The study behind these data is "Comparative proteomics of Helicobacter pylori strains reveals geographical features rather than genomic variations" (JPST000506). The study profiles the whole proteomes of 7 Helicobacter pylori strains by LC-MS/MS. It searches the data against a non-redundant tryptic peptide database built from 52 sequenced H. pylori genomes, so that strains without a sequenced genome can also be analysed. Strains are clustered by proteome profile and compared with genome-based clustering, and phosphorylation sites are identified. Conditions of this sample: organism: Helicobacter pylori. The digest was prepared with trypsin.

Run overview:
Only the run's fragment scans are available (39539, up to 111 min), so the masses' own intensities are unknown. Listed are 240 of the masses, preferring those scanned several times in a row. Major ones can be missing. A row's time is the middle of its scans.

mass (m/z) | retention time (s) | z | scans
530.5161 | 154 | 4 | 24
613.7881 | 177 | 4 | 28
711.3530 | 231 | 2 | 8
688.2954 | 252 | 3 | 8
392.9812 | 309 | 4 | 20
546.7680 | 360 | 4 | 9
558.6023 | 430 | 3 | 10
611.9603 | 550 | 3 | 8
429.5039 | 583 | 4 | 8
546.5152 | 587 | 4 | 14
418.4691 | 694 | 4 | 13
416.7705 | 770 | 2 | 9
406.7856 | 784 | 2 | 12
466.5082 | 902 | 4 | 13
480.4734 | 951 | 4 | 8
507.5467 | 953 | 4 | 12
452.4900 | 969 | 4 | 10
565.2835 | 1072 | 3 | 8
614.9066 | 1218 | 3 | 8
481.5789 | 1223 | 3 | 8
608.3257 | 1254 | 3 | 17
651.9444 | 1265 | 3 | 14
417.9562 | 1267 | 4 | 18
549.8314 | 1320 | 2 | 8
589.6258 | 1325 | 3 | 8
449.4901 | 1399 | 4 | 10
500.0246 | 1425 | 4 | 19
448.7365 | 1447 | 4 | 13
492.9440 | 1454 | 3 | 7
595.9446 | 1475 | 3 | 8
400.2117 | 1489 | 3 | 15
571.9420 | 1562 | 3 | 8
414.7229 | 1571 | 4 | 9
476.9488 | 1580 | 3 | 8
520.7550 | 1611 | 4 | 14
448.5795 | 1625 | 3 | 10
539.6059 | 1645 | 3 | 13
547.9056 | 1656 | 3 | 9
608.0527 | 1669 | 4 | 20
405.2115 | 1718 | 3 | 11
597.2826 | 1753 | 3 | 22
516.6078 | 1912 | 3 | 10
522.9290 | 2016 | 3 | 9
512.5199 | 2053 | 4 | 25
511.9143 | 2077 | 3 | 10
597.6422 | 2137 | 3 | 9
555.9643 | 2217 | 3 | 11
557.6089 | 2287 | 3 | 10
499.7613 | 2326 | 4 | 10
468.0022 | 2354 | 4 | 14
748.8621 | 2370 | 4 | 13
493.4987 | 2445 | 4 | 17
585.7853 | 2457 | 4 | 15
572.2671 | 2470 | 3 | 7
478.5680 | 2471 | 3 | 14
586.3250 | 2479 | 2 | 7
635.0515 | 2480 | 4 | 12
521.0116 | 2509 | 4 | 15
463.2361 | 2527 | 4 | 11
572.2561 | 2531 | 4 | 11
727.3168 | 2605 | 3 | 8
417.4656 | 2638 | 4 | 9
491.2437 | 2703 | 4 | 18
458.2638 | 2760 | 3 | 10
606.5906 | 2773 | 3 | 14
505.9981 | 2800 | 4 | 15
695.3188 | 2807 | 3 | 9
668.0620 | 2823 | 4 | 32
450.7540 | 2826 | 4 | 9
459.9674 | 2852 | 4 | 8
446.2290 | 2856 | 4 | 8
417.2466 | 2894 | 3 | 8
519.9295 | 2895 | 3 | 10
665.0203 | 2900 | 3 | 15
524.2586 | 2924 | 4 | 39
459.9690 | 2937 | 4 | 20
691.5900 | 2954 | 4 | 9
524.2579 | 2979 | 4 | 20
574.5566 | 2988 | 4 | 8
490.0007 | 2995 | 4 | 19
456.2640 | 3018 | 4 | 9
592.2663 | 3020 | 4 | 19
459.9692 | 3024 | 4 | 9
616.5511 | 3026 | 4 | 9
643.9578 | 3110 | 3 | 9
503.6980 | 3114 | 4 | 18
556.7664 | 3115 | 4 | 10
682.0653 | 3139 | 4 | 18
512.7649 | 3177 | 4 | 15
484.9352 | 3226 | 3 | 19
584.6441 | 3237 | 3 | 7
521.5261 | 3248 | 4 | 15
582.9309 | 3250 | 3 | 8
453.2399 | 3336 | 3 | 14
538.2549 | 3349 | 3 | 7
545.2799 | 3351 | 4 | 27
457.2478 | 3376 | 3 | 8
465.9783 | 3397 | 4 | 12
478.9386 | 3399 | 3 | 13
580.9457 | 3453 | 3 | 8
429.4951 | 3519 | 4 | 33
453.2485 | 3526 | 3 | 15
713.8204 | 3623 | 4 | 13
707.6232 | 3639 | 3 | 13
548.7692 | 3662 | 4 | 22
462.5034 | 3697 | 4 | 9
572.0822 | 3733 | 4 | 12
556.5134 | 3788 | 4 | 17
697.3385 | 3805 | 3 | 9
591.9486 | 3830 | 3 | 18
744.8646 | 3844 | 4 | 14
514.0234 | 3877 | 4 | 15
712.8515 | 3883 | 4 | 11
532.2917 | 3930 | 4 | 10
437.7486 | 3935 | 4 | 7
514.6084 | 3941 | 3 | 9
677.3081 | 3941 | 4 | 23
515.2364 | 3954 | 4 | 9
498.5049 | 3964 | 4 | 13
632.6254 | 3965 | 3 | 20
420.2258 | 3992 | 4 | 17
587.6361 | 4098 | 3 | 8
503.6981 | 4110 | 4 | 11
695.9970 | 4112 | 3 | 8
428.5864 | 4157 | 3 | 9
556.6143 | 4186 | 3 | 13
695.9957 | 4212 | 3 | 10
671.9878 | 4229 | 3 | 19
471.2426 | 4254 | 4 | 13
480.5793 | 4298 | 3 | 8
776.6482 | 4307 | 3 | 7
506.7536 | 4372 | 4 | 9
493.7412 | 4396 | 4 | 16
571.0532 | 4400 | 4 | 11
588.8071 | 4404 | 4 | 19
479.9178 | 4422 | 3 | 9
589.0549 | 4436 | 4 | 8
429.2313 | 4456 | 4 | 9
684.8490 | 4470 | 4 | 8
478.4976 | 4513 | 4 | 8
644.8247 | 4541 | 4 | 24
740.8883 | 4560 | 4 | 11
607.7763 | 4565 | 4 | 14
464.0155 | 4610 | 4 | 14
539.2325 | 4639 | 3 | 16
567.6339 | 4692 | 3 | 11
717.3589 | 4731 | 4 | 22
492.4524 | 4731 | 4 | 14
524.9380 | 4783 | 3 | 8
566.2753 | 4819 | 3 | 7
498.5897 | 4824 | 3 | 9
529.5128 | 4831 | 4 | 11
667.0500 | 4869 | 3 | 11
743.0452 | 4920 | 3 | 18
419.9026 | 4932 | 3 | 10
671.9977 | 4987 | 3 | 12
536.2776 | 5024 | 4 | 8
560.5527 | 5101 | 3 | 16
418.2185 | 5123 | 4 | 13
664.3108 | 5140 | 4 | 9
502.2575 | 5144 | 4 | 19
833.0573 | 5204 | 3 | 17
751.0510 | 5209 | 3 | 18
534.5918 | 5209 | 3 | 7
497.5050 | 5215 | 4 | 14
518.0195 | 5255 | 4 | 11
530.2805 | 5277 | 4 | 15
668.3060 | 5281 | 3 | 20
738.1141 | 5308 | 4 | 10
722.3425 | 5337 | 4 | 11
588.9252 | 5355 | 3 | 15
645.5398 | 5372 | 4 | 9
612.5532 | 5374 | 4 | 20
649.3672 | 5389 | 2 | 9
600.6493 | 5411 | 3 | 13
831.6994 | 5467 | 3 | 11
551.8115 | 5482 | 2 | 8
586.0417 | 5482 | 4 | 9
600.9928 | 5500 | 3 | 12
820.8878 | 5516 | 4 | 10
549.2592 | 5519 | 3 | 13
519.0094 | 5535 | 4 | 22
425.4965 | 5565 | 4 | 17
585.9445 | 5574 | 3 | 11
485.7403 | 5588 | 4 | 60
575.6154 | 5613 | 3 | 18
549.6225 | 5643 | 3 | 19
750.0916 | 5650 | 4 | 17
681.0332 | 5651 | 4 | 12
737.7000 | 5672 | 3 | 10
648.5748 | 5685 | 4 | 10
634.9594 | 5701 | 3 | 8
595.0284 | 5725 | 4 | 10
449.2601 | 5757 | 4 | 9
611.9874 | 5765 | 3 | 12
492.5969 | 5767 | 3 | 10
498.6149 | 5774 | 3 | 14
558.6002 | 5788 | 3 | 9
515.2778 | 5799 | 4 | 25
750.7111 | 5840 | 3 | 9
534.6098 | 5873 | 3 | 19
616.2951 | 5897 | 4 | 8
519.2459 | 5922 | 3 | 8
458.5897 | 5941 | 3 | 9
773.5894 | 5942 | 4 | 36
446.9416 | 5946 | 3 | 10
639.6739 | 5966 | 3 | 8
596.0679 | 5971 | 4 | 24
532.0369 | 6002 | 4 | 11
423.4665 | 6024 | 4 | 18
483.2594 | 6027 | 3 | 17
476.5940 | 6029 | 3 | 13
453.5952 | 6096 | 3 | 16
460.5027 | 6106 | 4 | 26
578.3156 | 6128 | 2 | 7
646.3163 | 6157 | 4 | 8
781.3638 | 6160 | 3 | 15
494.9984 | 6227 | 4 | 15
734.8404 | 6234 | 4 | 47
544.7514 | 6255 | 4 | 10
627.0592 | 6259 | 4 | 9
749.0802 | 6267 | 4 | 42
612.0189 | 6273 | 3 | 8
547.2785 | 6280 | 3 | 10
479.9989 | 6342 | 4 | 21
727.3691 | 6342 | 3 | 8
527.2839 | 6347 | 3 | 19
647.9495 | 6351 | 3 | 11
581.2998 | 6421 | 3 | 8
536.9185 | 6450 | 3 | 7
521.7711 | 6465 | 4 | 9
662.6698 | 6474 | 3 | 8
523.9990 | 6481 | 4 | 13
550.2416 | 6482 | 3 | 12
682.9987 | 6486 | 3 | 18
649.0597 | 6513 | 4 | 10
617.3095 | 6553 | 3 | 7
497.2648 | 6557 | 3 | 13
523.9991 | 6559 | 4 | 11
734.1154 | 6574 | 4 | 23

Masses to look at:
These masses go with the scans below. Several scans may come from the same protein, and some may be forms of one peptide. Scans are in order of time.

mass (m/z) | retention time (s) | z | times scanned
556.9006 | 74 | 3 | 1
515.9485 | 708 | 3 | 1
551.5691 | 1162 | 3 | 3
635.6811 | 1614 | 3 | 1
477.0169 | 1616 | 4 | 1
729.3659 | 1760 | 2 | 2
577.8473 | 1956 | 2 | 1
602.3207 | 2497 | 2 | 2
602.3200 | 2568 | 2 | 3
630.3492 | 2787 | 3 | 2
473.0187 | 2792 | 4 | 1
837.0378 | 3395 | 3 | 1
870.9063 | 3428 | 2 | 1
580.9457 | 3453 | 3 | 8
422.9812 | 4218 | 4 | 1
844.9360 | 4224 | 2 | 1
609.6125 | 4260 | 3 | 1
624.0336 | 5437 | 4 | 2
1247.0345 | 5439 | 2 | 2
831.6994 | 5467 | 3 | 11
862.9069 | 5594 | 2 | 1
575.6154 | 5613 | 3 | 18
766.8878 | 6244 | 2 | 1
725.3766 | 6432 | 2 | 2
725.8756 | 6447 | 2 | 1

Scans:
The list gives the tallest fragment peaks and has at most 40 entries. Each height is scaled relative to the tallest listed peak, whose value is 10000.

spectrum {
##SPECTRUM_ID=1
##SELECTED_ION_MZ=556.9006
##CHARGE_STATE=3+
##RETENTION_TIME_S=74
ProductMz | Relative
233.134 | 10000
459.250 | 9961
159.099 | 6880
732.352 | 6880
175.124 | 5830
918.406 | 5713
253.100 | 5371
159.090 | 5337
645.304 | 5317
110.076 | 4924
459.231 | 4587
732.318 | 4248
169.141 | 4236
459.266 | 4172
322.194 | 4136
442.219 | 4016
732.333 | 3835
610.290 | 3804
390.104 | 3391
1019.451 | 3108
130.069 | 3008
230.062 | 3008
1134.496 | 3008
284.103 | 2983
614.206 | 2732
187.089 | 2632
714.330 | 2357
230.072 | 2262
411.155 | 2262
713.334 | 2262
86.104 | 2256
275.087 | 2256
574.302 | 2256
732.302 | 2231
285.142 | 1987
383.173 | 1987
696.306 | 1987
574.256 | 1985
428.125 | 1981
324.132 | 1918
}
Interpretation: M(ox)IC(cam)NDTWSADHFR
P(correct): 99%
Protein: Saccharopine dehydrogenase family protein (HG562_07480, A0AAE7PD45)
Peaks accounted for: immonium W at 159.090, y1 at 175.124, int. ND at 230.072, a2 at 233.134, y2 at 322.194, int. ADH at 324.132, int. C(cam)ND at 390.104, int. SADH at 411.155, y3-NH3 at 442.219, y3 at 459.250, y4 at 574.256, y5 at 645.304, y6-H2O at 714.330, y6 at 732.333, y7 at 918.406, y8 at 1019.451, y9 at 1134.496

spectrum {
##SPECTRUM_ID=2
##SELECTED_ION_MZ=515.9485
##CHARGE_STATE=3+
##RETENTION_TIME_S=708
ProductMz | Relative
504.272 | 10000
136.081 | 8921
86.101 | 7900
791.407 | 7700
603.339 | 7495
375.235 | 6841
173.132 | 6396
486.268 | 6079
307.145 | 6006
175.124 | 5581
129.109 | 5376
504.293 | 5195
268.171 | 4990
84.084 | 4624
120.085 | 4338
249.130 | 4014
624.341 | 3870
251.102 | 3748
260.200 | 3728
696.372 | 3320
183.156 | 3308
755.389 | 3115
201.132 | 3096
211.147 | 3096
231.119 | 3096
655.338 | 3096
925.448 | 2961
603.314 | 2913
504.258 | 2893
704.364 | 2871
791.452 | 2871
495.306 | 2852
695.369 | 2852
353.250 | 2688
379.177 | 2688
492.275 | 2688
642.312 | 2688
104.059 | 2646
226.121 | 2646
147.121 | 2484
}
Interpretation: MDKPLGISTVETVR
P(correct): 90%
Protein: Chemotaxis protein CheY (AA973_01960, A0A1A9HAR0)
Peaks accounted for: immonium R at 129.109, y1 at 175.124, y3 at 375.235, y4-H2O at 486.268, y4 at 504.272, y5 at 603.339, b6-H2O at 624.341, b6 at 642.312, y6 at 704.364, b7 at 755.389, y7 at 791.407, b9-H2O at 925.448

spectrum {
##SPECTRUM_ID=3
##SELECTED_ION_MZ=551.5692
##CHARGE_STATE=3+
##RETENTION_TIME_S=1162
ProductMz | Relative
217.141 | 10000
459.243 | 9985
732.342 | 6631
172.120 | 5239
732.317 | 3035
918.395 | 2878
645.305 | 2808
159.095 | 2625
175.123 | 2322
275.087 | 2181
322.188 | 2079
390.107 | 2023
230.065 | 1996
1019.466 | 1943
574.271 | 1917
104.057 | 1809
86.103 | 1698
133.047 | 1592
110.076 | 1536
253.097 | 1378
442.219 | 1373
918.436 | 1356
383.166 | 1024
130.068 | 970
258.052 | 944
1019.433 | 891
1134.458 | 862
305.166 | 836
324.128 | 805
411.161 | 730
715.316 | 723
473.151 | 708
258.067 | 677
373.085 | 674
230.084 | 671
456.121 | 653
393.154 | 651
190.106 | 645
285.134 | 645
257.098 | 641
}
Relative to scan 1, this peptide measures about 15.99 Da lighter. Shared peaks include that scan's y1, y2, y3, y5, y6 and y8.
Interpretation: MIC(cam)NDTWSADHFR
P(correct): 99%
Protein: Saccharopine dehydrogenase family protein (HG562_07480, A0AAE7PD45)
Peaks accounted for: a1 at 104.057, immonium W at 159.095, y1 at 175.123, a2 at 217.141, int. DH at 253.097, int. HF at 285.134, y2-NH3 at 305.166, y2 at 322.188, int. ADH at 324.128, int. C(cam)ND at 390.107, int. SADH at 411.161, y3-NH3 at 442.219, y3 at 459.243, y4 at 574.271, y5 at 645.305, y6-NH3 at 715.316, y6 at 732.342, y7 at 918.436, y8 at 1019.466, y9 at 1134.458

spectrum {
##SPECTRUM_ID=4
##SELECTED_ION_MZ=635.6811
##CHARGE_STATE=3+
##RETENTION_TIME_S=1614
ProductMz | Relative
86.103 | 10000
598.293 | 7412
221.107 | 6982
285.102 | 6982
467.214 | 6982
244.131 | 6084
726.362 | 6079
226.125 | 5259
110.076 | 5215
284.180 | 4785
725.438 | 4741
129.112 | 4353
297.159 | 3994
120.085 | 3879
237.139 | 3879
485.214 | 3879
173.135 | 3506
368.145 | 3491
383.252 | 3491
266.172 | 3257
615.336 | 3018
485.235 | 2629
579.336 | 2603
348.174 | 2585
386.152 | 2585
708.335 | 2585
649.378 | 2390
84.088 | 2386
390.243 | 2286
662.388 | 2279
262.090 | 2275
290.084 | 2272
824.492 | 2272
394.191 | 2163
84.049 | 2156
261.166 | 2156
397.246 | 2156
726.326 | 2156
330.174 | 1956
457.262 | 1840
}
Interpretation: M(ox)HTVLQIGAGGVGSVVVHK
P(correct): 99%
Protein: Saccharopine dehydrogenase family protein (HG562_07480, A0AAE7PD45)
Peaks accounted for: b2-CH4SO at 221.107, int. VGS at 244.131, y2 at 284.180, b2 at 285.102, b3-H2O at 368.145, y3 at 383.252, b3 at 386.152, b4-H2O at 467.214, b4 at 485.214, b5 at 598.293, b6-H2O at 708.335, y7 at 725.438, b6 at 726.362, y8 at 824.492

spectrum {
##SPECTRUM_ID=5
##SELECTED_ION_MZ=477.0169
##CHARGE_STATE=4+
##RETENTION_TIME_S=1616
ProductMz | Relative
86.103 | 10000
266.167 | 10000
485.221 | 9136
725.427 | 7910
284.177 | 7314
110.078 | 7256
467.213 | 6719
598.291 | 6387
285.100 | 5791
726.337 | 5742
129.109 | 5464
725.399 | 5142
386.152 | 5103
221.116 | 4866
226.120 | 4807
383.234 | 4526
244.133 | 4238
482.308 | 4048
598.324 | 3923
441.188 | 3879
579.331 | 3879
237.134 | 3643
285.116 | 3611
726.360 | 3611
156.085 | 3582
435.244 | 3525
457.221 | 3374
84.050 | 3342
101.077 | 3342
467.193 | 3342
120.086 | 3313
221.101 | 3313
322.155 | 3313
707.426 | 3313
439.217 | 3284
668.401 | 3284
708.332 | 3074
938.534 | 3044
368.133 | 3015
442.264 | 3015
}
Same neutral mass as scan 4, in a different charge state and at about the same time. Shared peaks include that scan's b2, b3, b4, b5, b6, y2 and y7.
Interpretation: M(ox)HTVLQIGAGGVGSVVVHK
P(correct): 99%
Protein: Saccharopine dehydrogenase family protein (HG562_07480, A0AAE7PD45)
Peaks accounted for: b2-CH4SO at 221.101, int. VH at 237.134, y2 at 284.177, b2 at 285.100, b3-CH4SO at 322.155, b3-H2O at 368.133, y3 at 383.234, b3 at 386.152, int. TVLQ at 442.264, a4 at 457.221, b4-H2O at 467.213, y4 at 482.308, b4 at 485.221, b5 at 598.291, y6 at 668.401, y7-H2O at 707.426, b6-H2O at 708.332, y7 at 725.427, b6 at 726.360, y10 at 938.534

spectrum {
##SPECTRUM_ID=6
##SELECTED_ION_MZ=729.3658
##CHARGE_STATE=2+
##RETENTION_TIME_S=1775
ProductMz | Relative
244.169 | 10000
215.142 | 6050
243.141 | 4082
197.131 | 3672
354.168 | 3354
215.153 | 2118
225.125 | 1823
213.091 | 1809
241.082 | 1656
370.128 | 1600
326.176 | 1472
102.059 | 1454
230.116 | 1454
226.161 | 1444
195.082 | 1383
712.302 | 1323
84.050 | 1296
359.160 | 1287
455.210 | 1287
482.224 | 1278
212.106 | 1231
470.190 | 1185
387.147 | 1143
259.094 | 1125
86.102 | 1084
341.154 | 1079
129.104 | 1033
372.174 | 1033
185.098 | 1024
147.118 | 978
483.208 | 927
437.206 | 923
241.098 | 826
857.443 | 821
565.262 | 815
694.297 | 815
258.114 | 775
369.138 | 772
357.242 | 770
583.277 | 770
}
Interpretation: ELETQEELEIPK
P(correct): 99%
Protein: Poly E-rich protein (F7218_01085, A0A7K1NYI8)
Peaks accounted for: a1 at 102.059, y1-H2O at 129.104, y1 at 147.118, int. TQ-H2O at 212.106, a2 at 215.142, b2-H2O at 225.125, int. TQ at 230.116, int. EE-H2O at 241.082, b2 at 243.141, y2 at 244.169, int. QE at 258.114, int. EE at 259.094, b3-H2O at 354.168, y3 at 357.242, int. ETQ at 359.160, int. QEE-H2O at 369.138, b3 at 372.174, int. QEE at 387.147, b4-H2O at 455.210, b5-H2O at 583.277, b6-H2O at 712.302, y7 at 857.443

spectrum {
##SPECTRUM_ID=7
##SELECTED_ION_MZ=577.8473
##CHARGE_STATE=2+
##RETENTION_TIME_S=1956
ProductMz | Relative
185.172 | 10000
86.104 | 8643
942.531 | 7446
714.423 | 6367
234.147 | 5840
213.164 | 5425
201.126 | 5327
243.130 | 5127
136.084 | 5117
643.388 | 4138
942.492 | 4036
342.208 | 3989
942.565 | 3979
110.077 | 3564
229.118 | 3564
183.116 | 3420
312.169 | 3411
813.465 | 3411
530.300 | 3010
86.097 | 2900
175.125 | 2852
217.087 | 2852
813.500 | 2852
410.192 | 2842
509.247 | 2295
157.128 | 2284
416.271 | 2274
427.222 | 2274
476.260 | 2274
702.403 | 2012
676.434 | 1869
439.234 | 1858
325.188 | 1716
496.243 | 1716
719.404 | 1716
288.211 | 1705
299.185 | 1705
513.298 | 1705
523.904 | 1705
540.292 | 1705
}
Interpretation: VIEVAINQIR
P(correct): 99%
Protein: Chemotaxis protein CheY (AA973_01960, A0A1A9HAR0)
Peaks accounted for: immonium L/I at 86.097, y1 at 175.125, a2 at 185.172, b2 at 213.164, y2 at 288.211, b3 at 342.208, y3 at 416.271, y4-NH3 at 513.298, y4 at 530.300, y5 at 643.388, y6 at 714.423, y7 at 813.500, y8 at 942.531

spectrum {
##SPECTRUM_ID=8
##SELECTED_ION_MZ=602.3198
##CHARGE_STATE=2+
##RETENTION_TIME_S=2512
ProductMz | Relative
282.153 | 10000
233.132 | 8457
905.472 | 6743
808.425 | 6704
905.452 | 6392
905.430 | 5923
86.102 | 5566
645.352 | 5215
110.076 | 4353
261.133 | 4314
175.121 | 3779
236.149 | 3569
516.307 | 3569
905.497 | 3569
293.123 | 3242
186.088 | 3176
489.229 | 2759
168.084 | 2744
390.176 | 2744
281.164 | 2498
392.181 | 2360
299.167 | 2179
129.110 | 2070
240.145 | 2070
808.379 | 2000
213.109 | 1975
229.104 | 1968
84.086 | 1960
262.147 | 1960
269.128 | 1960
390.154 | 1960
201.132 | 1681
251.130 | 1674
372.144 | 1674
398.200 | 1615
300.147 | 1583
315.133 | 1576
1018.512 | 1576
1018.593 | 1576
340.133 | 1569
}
Interpretation: QGLPYEVIER
P(correct): 99%
Protein: Saccharopine dehydrogenase family protein (HG562_07480, A0AAE7PD45)
Peaks accounted for: y1 at 175.121, b2 at 186.088, b3-H2O at 281.164, b3-NH3 at 282.153, b3 at 299.167, int. YEV at 392.181, int. PYEV at 489.229, y4 at 516.307, y5 at 645.352, y6 at 808.425, y7 at 905.472, y8 at 1018.593

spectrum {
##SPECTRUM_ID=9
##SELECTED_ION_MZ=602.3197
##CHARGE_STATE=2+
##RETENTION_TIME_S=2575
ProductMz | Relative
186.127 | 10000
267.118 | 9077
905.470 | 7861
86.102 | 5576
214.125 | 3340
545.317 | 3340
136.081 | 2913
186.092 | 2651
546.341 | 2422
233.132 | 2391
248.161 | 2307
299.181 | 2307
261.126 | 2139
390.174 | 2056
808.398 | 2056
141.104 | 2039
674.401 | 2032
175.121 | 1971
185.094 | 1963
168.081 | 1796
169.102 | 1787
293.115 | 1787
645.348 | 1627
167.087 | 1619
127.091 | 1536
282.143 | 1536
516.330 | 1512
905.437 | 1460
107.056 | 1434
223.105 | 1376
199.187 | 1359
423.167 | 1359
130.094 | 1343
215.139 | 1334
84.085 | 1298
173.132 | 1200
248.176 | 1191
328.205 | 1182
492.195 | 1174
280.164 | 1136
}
Same precursor as scan 8. The peaks in common include that scan's b2, y1, y5 and y7.
Interpretation: QGLPYEVIER
P(correct): 99%
Protein: Saccharopine dehydrogenase family protein (HG562_07480, A0AAE7PD45)
Peaks accounted for: b2-H2O at 168.081, y1 at 175.121, b2 at 186.092, b3-NH3 at 282.143, b3 at 299.181, int. PYE at 390.174, y4 at 516.330, y5 at 645.348, y6 at 808.398, y7 at 905.470

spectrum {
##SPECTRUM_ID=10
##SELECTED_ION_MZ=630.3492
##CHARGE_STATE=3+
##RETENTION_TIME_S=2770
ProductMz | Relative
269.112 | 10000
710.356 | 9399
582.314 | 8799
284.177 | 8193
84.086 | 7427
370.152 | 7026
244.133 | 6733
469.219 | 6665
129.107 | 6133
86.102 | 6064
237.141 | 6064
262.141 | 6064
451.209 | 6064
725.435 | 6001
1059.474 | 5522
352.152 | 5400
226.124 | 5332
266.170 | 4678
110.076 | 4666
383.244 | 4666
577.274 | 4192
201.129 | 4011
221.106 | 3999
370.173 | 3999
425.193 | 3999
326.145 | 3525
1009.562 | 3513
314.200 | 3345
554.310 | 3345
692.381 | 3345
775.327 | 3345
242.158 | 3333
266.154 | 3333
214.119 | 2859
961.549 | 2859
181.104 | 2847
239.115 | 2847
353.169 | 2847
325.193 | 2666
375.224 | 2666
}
Relative to scan 4, this peptide measures about 16.00 Da lighter. The peaks in common include scan 4's y2, y3 and y7. Shifted by that mass: that scan's b2 to 269.112, b3 to 370.152, b4 to 469.219, b6 to 710.356.
Interpretation: MHTVLQIGAGGVGSVVVHK
P(correct): 99%
Protein: Saccharopine dehydrogenase family protein (HG562_07480, A0AAE7PD45)
Peaks accounted for: y1-H2O at 129.107, int. GGV at 214.119, int. VGS-H2O at 226.124, int. VGS at 244.133, b2 at 269.112, y2 at 284.177, b3-H2O at 352.152, b3 at 370.152, y3 at 383.244, b4-H2O at 451.209, b4 at 469.219, a5 at 554.310, b5 at 582.314, b6-H2O at 692.381, b6 at 710.356, y7 at 725.435, y11 at 1009.562

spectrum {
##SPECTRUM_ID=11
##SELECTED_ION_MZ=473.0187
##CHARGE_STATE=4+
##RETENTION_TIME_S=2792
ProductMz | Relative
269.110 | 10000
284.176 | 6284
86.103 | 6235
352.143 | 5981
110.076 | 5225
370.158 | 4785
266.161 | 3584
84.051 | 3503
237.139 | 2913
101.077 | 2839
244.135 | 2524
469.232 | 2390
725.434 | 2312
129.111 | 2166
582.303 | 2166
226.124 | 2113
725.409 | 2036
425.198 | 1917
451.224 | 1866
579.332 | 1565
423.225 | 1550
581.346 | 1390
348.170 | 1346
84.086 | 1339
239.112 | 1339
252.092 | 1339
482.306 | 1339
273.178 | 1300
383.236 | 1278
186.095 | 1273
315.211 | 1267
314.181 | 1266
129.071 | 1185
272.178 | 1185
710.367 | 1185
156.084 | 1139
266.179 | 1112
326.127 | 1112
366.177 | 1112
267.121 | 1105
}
The same neutral mass as scan 10, in a different charge state and at about the same time. Shared peaks include scan 10's b2, b3, b5, b6, y2, y3 and y7.
Interpretation: MHTVLQIGAGGVGSVVVHK
P(correct): 99%
Protein: Saccharopine dehydrogenase family protein (HG562_07480, A0AAE7PD45)
Peaks accounted for: int. VGS-H2O at 226.124, int. VH at 237.139, int. HT at 239.112, int. VGS at 244.135, y2-H2O at 266.161, b2 at 269.110, y2 at 284.176, b3-H2O at 352.143, b3 at 370.158, y3 at 383.236, b4-H2O at 451.224, b4 at 469.232, y4 at 482.306, y13-H2O(2+) at 581.346, b5 at 582.303, b6 at 710.367, y7 at 725.434

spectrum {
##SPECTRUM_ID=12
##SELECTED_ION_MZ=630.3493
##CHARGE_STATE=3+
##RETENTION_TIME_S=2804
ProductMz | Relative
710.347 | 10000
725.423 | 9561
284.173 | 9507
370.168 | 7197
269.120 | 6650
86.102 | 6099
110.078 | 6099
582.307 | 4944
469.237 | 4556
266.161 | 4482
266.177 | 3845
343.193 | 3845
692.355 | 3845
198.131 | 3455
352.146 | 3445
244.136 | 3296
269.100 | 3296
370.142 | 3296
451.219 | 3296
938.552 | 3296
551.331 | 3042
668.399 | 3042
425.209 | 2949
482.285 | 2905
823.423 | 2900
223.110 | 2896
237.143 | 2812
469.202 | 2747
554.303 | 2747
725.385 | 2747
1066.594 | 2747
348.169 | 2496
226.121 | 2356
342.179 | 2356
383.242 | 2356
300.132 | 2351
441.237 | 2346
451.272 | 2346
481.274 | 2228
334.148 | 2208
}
The same precursor as scan 10. The peaks in common include that scan's b3, b5, b6, y2, y3 and y7.
Interpretation: MHTVLQIGAGGVGSVVVHK
P(correct): 99%
Protein: Saccharopine dehydrogenase family protein (HG562_07480, A0AAE7PD45)
Peaks accounted for: y2-H2O at 266.161, b2 at 269.100, y2 at 284.173, int. VGSV at 343.193, b3-H2O at 352.146, b3 at 370.142, y3 at 383.242, b4-H2O at 451.219, b4 at 469.237, a5 at 554.303, b5 at 582.307, y6 at 668.399, b6-H2O at 692.355, b6 at 710.347, y7 at 725.423, b7 at 823.423, y10 at 938.552, y12 at 1066.594

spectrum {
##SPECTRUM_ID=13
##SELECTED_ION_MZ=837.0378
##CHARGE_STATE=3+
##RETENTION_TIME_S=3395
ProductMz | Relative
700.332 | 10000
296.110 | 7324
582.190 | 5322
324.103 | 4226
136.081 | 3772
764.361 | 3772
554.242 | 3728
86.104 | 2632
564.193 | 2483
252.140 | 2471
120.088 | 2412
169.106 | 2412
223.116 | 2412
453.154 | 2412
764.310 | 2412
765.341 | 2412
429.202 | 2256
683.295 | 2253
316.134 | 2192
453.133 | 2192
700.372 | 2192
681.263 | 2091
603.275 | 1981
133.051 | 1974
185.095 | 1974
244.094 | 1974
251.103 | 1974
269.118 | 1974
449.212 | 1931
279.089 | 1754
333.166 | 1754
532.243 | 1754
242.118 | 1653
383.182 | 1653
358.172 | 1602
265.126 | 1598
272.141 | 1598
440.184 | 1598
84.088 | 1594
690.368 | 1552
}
Interpretation: C(cam)YEEVGSQAISYTTGVPAM(ox)C(cam)AAK
P(correct): 90%
Protein: Saccharopine dehydrogenase family protein (HG562_07480, A0AAE7PD45)
Peaks accounted for: a2 at 296.110, int. PAM(ox) at 316.134, b2 at 324.103, y4 at 449.212, b3 at 453.154, b4-H2O at 564.193, b4 at 582.190, b5 at 681.263, y7 at 764.361

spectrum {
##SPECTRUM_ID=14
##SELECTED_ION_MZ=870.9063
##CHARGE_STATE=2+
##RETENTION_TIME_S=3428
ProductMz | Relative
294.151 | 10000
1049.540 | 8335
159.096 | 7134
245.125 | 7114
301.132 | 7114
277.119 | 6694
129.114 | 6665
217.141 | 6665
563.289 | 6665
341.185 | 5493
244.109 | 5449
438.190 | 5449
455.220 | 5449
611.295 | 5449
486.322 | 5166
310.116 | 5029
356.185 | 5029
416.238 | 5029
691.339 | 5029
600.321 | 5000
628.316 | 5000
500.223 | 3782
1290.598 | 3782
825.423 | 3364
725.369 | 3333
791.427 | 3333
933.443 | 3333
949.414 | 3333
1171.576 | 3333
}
Interpretation: KGNEAQPFLEGFEM(ox)K
P(correct): 90%
Protein: Poly E-rich protein (F7218_01085, A0A7K1NYI8)
Peaks accounted for: y2-NH3 at 277.119, y2 at 294.151, y8-NH3(2+) at 500.223, y5-CH4SO at 563.289, b6-NH3 at 611.295, b6 at 628.316, int. PFLEGF at 691.339, b7 at 725.369, y9-CH4SO at 1049.540, b11 at 1171.576

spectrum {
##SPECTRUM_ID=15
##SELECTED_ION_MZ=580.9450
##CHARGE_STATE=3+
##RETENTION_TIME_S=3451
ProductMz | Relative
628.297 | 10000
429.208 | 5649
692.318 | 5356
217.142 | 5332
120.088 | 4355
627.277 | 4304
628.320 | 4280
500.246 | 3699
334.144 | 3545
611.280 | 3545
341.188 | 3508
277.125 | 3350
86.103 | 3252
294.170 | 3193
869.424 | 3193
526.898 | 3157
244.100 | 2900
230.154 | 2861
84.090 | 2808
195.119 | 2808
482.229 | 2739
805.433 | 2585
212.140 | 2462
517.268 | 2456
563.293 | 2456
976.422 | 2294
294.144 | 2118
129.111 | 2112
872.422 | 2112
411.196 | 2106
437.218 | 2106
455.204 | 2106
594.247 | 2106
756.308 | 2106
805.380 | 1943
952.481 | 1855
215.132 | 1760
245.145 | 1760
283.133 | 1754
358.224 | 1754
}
Interpretation: KGNEAQPFLEGFEM(ox)K
P(correct): 99%
Protein: Poly E-rich protein (F7218_01085, A0A7K1NYI8)
Peaks accounted for: y2-CH4SO at 230.154, y2-NH3 at 277.125, b3-NH3 at 283.133, y2 at 294.144, int. EGF at 334.144, b4-H2O at 411.196, b4 at 429.208, b5-H2O at 482.229, b5 at 500.246, b6-NH3 at 611.280, y5 at 627.277, b6 at 628.297, y6-CH4SO at 692.318, y6 at 756.308, y7 at 869.424, b8 at 872.422, y8-CH4SO at 952.481

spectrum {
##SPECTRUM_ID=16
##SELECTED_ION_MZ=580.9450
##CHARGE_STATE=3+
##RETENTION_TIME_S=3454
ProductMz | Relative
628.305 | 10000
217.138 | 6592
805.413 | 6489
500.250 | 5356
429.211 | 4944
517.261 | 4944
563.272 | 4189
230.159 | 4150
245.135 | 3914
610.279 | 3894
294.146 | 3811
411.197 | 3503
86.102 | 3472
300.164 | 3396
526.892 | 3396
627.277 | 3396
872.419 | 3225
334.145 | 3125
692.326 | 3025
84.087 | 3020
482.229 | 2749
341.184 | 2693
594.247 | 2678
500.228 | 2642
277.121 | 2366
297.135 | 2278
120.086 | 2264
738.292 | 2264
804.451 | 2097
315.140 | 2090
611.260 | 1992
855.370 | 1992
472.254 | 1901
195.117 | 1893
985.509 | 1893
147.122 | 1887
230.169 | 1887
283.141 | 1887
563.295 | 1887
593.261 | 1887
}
The same precursor as scan 15 and at about the same time. The peaks in common include scan 15's b4, b5, b6, b8, y2 and y5.
Interpretation: KGNEAQPFLEGFEM(ox)K
P(correct): 99%
Protein: Poly E-rich protein (F7218_01085, A0A7K1NYI8)
Peaks accounted for: y2-NH3 at 277.121, b3-NH3 at 283.141, y2 at 294.146, b3 at 300.164, b4-H2O at 411.197, b4 at 429.211, a5 at 472.254, b5-H2O at 482.229, y8-NH3(2+) at 500.228, b5 at 500.250, y5-CH4SO at 563.272, b6-H2O at 610.279, b6-NH3 at 611.260, y5 at 627.277, b6 at 628.305, y6-CH4SO at 692.326, y6-H2O at 738.292, y7-CH4SO at 805.413, b8 at 872.419, b9 at 985.509

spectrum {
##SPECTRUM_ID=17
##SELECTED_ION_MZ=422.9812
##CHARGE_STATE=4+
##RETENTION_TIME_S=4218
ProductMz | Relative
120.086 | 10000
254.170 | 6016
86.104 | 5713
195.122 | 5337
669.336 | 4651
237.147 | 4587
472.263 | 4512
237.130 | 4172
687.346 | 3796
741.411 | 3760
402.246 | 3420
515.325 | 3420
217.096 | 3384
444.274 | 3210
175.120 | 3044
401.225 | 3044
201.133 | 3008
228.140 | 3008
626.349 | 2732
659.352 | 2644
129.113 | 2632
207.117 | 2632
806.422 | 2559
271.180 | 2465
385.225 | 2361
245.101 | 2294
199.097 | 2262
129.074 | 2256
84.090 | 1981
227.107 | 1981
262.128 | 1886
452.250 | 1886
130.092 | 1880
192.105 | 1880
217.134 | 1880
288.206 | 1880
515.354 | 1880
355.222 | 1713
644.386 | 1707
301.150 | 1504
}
Interpretation: RPFATNFNPEINLR
P(correct): 99%
Protein: Saccharopine dehydrogenase family protein (HG562_07480, A0AAE7PD45)
Peaks accounted for: a1 at 129.113, y1 at 175.120, b2-NH3 at 237.130, b2 at 254.170, y2-NH3 at 271.180, y2 at 288.206, y3-NH3 at 385.225, b3 at 401.225, y3 at 402.246, a4 at 444.274, b4 at 472.263, y4 at 515.325, y5-H2O at 626.349, y5 at 644.386, a6 at 659.352, b6-H2O at 669.336, b6 at 687.346, y6 at 741.411

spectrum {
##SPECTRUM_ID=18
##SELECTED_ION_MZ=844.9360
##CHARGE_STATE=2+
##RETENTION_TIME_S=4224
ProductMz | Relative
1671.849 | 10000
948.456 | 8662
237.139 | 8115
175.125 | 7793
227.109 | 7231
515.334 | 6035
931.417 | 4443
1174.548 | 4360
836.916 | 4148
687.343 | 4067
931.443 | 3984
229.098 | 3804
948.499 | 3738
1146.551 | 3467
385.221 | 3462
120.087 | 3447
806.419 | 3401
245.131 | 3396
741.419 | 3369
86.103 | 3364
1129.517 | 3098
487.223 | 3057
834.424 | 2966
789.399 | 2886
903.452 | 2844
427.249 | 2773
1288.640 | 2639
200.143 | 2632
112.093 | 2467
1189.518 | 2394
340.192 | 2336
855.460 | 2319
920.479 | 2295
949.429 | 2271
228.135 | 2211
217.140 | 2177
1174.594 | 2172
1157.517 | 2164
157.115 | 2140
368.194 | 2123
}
Same neutral mass as scan 17, in a different charge state and at about the same time. Recurring here: that scan's b6, y1, y4 and y6.
Interpretation: RPFATNFNPEINLR
P(correct): 90%
Protein: Saccharopine dehydrogenase family protein (HG562_07480, A0AAE7PD45)
Peaks accounted for: y1 at 175.125, b2-NH3 at 237.139, y3-NH3 at 385.221, y4 at 515.334, b6 at 687.343, y6 at 741.419, a7 at 806.419, b7 at 834.424, y7 at 855.460, b8-NH3 at 931.443, b8 at 948.456, a10 at 1146.551, b10-NH3 at 1157.517, b10 at 1174.548, y11 at 1288.640

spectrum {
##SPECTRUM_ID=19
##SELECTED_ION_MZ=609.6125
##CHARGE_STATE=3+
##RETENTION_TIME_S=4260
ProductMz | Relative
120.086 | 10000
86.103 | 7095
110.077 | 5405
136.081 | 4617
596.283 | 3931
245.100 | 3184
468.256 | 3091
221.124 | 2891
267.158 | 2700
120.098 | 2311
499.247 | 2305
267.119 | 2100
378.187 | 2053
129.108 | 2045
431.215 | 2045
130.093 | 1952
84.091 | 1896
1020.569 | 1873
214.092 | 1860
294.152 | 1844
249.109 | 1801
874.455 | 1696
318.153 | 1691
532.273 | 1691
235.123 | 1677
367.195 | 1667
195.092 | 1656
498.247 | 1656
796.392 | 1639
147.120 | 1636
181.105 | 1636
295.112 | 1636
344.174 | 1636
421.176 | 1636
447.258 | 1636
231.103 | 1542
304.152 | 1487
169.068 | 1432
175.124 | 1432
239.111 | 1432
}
Interpretation: FFM(ox)TFSQNYLTHM(ox)K
P(correct): 60%
Protein: Saccharopine dehydrogenase family protein (HG562_07480, A0AAE7PD45), if the peptide is right
Peaks accounted for: a2 at 267.158, y2 at 294.152, b3-CH4SO at 378.187, y3 at 431.215, y4-CH4SO at 468.256, y4 at 532.273

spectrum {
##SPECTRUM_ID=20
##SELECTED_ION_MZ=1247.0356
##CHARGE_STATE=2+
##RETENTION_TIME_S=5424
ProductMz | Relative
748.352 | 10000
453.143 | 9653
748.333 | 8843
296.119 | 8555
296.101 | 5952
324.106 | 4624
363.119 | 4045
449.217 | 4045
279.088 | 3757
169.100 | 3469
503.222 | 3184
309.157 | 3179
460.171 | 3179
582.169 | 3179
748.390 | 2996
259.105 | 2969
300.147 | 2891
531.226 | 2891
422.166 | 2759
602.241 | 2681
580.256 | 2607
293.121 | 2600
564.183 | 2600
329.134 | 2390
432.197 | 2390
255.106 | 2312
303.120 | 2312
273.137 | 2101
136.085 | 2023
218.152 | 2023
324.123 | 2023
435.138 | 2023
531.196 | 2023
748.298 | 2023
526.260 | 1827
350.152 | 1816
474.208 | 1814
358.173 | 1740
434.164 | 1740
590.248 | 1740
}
Against scan 13, the neutral mass is about 16.03 Da lighter. Recurring here: that scan's b2, b3 and y4.
Interpretation: C(cam)YEEVGSQAISYTTGVPAMC(cam)AAK
P(correct): 90%
Protein: Saccharopine dehydrogenase family protein (HG562_07480, A0AAE7PD45)
Peaks accounted for: y2 at 218.152, a2 at 296.101, b2 at 324.106, int. AMC(cam) at 363.119, y4-NH3 at 432.197, b3-H2O at 435.138, y4 at 449.217, b3 at 453.143, int. PAMC(cam) at 460.171, b4-H2O at 564.183, y5 at 580.256, b4 at 582.169, int. PAMC(cam)AA at 602.241, y7 at 748.352

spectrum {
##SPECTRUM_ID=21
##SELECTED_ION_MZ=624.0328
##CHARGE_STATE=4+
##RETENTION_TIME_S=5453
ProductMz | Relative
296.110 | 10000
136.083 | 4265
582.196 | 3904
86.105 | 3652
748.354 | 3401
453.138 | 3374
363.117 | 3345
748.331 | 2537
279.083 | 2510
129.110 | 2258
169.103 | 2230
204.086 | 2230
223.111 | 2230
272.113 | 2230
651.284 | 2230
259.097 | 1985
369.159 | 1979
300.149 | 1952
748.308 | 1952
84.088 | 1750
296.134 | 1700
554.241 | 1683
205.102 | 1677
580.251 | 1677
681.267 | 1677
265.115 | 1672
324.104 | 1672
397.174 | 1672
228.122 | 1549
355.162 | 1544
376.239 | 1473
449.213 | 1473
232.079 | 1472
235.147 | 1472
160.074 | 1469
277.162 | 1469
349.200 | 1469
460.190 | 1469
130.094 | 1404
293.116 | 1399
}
Same neutral mass as scan 20, at another charge and at about the same time. Recurring here: scan 20's b2, b3, y4, y5 and y7.
Interpretation: C(cam)YEEVGSQAISYTTGVPAMC(cam)AAK
P(correct): 90%
Protein: Saccharopine dehydrogenase family protein (HG562_07480, A0AAE7PD45)
Peaks accounted for: a2 at 296.110, b2 at 324.104, int. AMC(cam) at 363.117, y4 at 449.213, b3 at 453.138, y5 at 580.251, b4 at 582.196, y6 at 651.284, b5 at 681.267, y7 at 748.354

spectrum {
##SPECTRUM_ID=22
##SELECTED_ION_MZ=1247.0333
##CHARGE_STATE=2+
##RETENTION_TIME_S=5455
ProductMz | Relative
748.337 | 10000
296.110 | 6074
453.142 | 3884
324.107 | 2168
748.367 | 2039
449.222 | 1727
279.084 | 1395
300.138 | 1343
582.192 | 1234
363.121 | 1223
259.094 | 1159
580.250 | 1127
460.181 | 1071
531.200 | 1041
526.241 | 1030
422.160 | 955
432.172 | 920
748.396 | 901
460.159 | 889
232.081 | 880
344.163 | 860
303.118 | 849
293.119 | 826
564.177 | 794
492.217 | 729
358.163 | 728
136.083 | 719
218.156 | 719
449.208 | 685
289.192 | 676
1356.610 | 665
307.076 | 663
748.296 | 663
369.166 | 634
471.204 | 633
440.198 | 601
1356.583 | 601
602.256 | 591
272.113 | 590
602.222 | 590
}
Same precursor as scan 20. The peaks in common include that scan's b2, b3, y2, y4, y5 and y7.
Interpretation: C(cam)YEEVGSQAISYTTGVPAMC(cam)AAK
P(correct): 90%
Protein: Saccharopine dehydrogenase family protein (HG562_07480, A0AAE7PD45)
Peaks accounted for: y2 at 218.156, int. C(cam)A at 232.081, int. EE at 259.094, y3 at 289.192, int. YE at 293.119, a2 at 296.110, int. PAM at 300.138, int. C(cam)AA at 303.118, b2 at 324.107, int. GSQA at 344.163, int. EEV at 358.163, int. AMC(cam) at 363.121, int. YEE at 422.160, y4 at 449.222, b3 at 453.142, b4-H2O at 564.177, y5 at 580.250, b4 at 582.192, int. PAMC(cam)AA at 602.256, y7 at 748.337, y13 at 1356.610

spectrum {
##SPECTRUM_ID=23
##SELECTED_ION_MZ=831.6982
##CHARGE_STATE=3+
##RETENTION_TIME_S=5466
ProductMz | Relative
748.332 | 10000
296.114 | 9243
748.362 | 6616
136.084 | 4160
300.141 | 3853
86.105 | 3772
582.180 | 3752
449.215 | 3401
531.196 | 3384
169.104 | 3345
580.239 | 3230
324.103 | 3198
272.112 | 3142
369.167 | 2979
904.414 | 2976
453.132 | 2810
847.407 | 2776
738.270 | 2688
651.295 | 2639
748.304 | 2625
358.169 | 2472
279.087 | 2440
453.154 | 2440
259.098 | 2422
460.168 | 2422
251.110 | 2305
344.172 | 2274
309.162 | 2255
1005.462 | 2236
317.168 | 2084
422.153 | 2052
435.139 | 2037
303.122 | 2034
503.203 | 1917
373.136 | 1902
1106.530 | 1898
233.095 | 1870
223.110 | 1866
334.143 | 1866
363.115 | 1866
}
The same neutral mass as scan 20, in a different charge state. The peaks in common include scan 20's b2, b3, b4, y4 and y7.
Interpretation: C(cam)YEEVGSQAISYTTGVPAMC(cam)AAK
P(correct): 99%
Protein: Saccharopine dehydrogenase family protein (HG562_07480, A0AAE7PD45)
Peaks accounted for: a2 at 296.114, b2 at 324.103, int. AMC(cam) at 363.115, int. YEE at 422.153, b3-H2O at 435.139, y4 at 449.215, b3 at 453.154, int. PAMC(cam) at 460.168, int. PAMC(cam)A at 531.196, y5 at 580.239, b4 at 582.180, y6 at 651.295, b6 at 738.270, y7 at 748.362, y8 at 847.407, y9 at 904.414, y10 at 1005.462, y11 at 1106.530

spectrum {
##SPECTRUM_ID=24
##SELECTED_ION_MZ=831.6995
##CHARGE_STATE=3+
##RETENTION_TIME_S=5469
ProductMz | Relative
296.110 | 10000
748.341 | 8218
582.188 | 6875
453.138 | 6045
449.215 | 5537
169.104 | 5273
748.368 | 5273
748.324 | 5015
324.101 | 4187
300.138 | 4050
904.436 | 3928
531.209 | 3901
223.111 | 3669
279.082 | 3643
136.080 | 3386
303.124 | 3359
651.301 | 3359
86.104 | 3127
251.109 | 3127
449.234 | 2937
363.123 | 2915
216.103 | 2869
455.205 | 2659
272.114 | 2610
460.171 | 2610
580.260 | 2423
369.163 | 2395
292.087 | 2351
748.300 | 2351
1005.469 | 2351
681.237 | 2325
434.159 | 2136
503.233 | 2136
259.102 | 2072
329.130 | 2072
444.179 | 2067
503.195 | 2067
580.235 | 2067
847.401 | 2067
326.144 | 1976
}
Same precursor as scan 23 and at about the same time. The peaks in common include that scan's b2, b4, y4, y6, y8 and y10.
Interpretation: C(cam)YEEVGSQAISYTTGVPAMC(cam)AAK
P(correct): 99%
Protein: Saccharopine dehydrogenase family protein (HG562_07480, A0AAE7PD45)
Peaks accounted for: a2 at 296.110, int. PAM at 300.138, b2 at 324.101, y6(2+) at 326.144, y4 at 449.215, b3 at 453.138, int. PAMC(cam) at 460.171, y10(2+) at 503.233, y5 at 580.260, b4 at 582.188, y6 at 651.301, b5 at 681.237, y7 at 748.341, y8 at 847.401, y9 at 904.436, y10 at 1005.469

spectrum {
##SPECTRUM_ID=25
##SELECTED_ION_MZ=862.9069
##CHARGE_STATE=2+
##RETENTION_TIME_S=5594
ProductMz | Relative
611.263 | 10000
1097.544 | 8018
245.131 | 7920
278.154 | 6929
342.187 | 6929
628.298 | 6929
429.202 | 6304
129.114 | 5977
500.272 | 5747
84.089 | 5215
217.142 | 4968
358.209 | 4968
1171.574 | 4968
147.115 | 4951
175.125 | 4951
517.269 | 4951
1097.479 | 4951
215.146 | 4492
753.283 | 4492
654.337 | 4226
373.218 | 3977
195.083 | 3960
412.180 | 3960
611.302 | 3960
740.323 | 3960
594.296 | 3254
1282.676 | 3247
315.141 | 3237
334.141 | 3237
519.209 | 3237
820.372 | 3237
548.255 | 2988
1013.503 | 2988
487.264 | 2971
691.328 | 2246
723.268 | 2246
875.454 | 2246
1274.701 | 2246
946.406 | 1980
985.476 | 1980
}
Interpretation: KGNEAQPFLEGFEMK
P(correct): 99%
Protein: Poly E-rich protein (F7218_01085, A0A7K1NYI8)
Peaks accounted for: y1 at 147.115, y2 at 278.154, int. EGF at 334.141, int. PFL at 358.209, b4-NH3 at 412.180, b4 at 429.202, b6-NH3 at 611.263, y5 at 611.302, b6 at 628.298, y6 at 740.323, b9 at 985.476, y9 at 1097.544, b11 at 1171.574

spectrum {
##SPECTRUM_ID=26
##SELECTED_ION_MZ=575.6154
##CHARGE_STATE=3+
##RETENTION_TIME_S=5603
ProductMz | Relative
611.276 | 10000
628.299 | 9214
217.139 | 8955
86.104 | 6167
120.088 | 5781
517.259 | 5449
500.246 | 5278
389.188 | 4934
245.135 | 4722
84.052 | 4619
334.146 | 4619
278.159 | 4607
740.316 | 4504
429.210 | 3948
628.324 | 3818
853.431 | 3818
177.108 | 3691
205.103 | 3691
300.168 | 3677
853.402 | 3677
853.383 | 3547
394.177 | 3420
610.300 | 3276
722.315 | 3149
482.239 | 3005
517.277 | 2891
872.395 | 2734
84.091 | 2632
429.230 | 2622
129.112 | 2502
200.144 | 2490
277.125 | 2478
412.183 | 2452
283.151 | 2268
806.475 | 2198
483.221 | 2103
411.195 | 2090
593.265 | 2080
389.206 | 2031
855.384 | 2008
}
Same neutral mass as scan 25, at another charge and at about the same time. Shared peaks include that scan's b4, b6, y2 and y6.
Interpretation: KGNEAQPFLEGFEMK
P(correct): 99%
Protein: Poly E-rich protein (F7218_01085, A0A7K1NYI8)
Peaks accounted for: y2 at 278.159, b3-NH3 at 283.151, b3 at 300.168, y3-H2O at 389.188, b4-H2O at 411.195, b4-NH3 at 412.183, b4 at 429.210, b5-H2O at 482.239, b5-NH3 at 483.221, b5 at 500.246, y5-H2O at 593.265, b6-H2O at 610.300, y5 at 611.276, b6 at 628.299, y6-H2O at 722.315, y6 at 740.316, y7 at 853.402, b8-NH3 at 855.384, b8 at 872.395

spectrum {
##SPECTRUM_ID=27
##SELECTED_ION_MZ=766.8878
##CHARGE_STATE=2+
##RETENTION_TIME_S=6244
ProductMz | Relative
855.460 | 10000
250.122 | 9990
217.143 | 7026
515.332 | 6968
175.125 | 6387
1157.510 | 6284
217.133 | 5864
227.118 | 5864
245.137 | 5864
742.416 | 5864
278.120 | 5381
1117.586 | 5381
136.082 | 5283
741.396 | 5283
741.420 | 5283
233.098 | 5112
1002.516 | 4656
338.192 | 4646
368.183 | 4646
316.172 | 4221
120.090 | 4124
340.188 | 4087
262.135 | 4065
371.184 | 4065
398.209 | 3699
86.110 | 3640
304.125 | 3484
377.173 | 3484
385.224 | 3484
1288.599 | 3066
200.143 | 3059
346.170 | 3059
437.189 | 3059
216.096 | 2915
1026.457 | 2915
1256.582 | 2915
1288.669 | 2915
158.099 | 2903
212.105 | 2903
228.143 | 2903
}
Compared with scan 18, the neutral mass is about 156.10 Da lighter. Shared peaks include scan 18's y1, y4, y6 and y7.
Interpretation: PFATNFNPEINLR
P(correct): 99%
Protein: Saccharopine dehydrogenase family protein (HG562_07480, A0AAE7PD45)
Peaks accounted for: y1 at 175.125, a2 at 217.133, b2-H2O at 227.118, b2 at 245.137, b3 at 316.172, int. PEI at 340.188, y3-NH3 at 385.224, y4 at 515.332, y6 at 741.420, y7 at 855.460, y8 at 1002.516, y11 at 1288.669

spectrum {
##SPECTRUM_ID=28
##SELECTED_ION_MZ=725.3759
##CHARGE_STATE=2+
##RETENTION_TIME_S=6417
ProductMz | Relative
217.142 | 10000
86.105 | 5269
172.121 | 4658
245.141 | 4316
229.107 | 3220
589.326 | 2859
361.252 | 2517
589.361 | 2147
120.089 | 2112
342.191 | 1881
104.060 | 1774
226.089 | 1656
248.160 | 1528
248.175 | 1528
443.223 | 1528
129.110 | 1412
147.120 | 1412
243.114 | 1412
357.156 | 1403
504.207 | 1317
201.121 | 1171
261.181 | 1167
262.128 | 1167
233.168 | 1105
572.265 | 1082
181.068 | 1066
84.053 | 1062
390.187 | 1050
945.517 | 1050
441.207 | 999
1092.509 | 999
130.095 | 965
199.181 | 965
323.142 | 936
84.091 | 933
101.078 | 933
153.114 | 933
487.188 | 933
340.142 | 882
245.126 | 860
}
Interpretation: MILFNQNPMITK
P(correct): 99%
Protein: Poly E-rich protein (F7218_01085, A0A7K1NYI8)
Peaks accounted for: a2 at 217.142, b2 at 245.126, y2 at 248.160, y3 at 361.252, int. PMIT at 443.223, int. FNQN at 504.207, y5 at 589.326, y8 at 945.517, y9 at 1092.509

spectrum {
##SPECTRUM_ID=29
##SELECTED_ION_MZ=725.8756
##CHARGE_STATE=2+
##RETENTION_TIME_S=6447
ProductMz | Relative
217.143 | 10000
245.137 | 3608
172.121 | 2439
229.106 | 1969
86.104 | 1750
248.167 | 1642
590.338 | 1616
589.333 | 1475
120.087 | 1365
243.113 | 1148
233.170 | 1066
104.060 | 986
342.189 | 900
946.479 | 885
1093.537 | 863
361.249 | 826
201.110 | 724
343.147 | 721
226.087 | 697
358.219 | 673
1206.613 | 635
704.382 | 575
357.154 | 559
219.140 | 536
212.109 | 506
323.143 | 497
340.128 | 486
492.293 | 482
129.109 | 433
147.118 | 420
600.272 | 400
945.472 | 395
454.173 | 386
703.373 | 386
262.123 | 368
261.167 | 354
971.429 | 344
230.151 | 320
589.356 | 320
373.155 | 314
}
Interpretation: MILFNQN(deam)PMITK
P(correct): 50%
Alternatives: MILFN(deam)QNPMITK - 25%; MILFNQ(deam)NPMITK - 15%
Protein: Poly E-rich protein (F7218_01085, A0A7K1NYI8)
Peaks accounted for (first sequence): y1 at 147.118, int. PM-CO at 201.110, a2 at 217.143, int. PM at 229.106, y2-H2O at 230.151, int. LF-CO at 233.170, int. NQ at 243.113, b2 at 245.137, y2 at 248.167, int. LF at 261.167, int. FN at 262.123, int. PMI at 342.189, b3 at 358.219, y3 at 361.249, y4 at 492.293, y5 at 589.333, y6 at 704.382, y8 at 946.479, y9 at 1093.537, y10 at 1206.613

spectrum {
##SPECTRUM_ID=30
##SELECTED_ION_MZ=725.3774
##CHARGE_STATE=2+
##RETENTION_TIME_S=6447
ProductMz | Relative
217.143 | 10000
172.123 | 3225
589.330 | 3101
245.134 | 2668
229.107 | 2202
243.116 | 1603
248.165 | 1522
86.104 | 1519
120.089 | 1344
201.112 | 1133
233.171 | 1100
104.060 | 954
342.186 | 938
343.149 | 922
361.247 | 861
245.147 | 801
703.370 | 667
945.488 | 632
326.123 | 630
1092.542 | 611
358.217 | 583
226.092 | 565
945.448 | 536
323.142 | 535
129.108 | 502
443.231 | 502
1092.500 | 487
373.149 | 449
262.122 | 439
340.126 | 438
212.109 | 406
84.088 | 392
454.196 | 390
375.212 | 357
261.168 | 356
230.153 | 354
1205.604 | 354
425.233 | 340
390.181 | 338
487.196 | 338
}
The same precursor as scan 28. The peaks in common include that scan's b2, y2, y3 and y5.
Interpretation: MILFNQNPMITK
P(correct): 99%
Protein: Poly E-rich protein (F7218_01085, A0A7K1NYI8)
Peaks accounted for: a2 at 217.143, y2-H2O at 230.153, b2 at 245.134, y2 at 248.165, int. FN at 262.122, int. PMI at 342.186, int. NPM at 343.149, b3 at 358.217, y3 at 361.247, int. FNQ at 390.181, int. PMIT at 443.231, y5 at 589.330, y6 at 703.370, y8 at 945.488, y9 at 1092.542, y10 at 1205.604

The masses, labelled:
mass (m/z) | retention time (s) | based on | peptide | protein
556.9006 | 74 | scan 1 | M(ox)IC(cam)NDTWSADHFR | Saccharopine dehydrogenase family protein (A0AAE7PD45)
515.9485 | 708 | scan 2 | MDKPLGISTVETVR | Chemotaxis protein CheY (A0A1A9HAR0)
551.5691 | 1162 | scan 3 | MIC(cam)NDTWSADHFR | Saccharopine dehydrogenase family protein (A0AAE7PD45)
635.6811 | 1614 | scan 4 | M(ox)HTVLQIGAGGVGSVVVHK | Saccharopine dehydrogenase family protein (A0AAE7PD45)
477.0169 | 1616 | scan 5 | M(ox)HTVLQIGAGGVGSVVVHK | Saccharopine dehydrogenase family protein (A0AAE7PD45)
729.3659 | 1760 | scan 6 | ELETQEELEIPK | Poly E-rich protein (A0A7K1NYI8)
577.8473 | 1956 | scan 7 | VIEVAINQIR | Chemotaxis protein CheY (A0A1A9HAR0)
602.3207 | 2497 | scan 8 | QGLPYEVIER | Saccharopine dehydrogenase family protein (A0AAE7PD45)
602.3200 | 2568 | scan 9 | QGLPYEVIER | Saccharopine dehydrogenase family protein (A0AAE7PD45)
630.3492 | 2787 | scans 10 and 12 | MHTVLQIGAGGVGSVVVHK | Saccharopine dehydrogenase family protein (A0AAE7PD45)
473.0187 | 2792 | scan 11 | MHTVLQIGAGGVGSVVVHK | Saccharopine dehydrogenase family protein (A0AAE7PD45)
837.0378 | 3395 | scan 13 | C(cam)YEEVGSQAISYTTGVPAM(ox)C(cam)AAK | Saccharopine dehydrogenase family protein (A0AAE7PD45)
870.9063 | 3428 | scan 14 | KGNEAQPFLEGFEM(ox)K | Poly E-rich protein (A0A7K1NYI8)
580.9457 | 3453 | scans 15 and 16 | KGNEAQPFLEGFEM(ox)K | Poly E-rich protein (A0A7K1NYI8)
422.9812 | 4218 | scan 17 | RPFATNFNPEINLR | Saccharopine dehydrogenase family protein (A0AAE7PD45)
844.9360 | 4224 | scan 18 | RPFATNFNPEINLR | Saccharopine dehydrogenase family protein (A0AAE7PD45)
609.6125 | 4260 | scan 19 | FFM(ox)TFSQNYLTHM(ox)K (uncertain) | Saccharopine dehydrogenase family protein (A0AAE7PD45), if the peptide is right
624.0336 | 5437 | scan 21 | C(cam)YEEVGSQAISYTTGVPAMC(cam)AAK | Saccharopine dehydrogenase family protein (A0AAE7PD45)
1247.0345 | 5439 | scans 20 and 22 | C(cam)YEEVGSQAISYTTGVPAMC(cam)AAK | Saccharopine dehydrogenase family protein (A0AAE7PD45)
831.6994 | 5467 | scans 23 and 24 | C(cam)YEEVGSQAISYTTGVPAMC(cam)AAK | Saccharopine dehydrogenase family protein (A0AAE7PD45)
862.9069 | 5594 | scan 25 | KGNEAQPFLEGFEMK | Poly E-rich protein (A0A7K1NYI8)
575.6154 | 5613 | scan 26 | KGNEAQPFLEGFEMK | Poly E-rich protein (A0A7K1NYI8)
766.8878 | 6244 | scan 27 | PFATNFNPEINLR | Saccharopine dehydrogenase family protein (A0AAE7PD45)
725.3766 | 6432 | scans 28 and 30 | MILFNQNPMITK | Poly E-rich protein (A0A7K1NYI8)
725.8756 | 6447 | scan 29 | MILFNQN(deam)PMITK (site uncertain) | Poly E-rich protein (A0A7K1NYI8)

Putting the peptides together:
- Scans 1, 3, 4, 5, 8, 9, 10, 11, 12, 13, 17, 18, 20, 21, 22, 23, 24 and 27: 6 peptides of Saccharopine dehydrogenase family protein (HG562_07480, A0AAE7PD45). These scans cover residues 1-19, 177-190, 334-369 and 390-399 of its 399 residues. Scan 19 may belong here too.
- Scans 2 and 7: 2 peptides of Chemotaxis protein CheY (AA973_01960, A0A1A9HAR0). These scans cover residues 183-192 and 195-208 of its 223 residues.
- Scans 6, 14, 15, 16, 25, 26, 28, 29 and 30: 3 peptides of Poly E-rich protein (F7218_01085, A0A7K1NYI8). These scans cover residues 3-14, 82-96 and 211-222 of its 452 residues.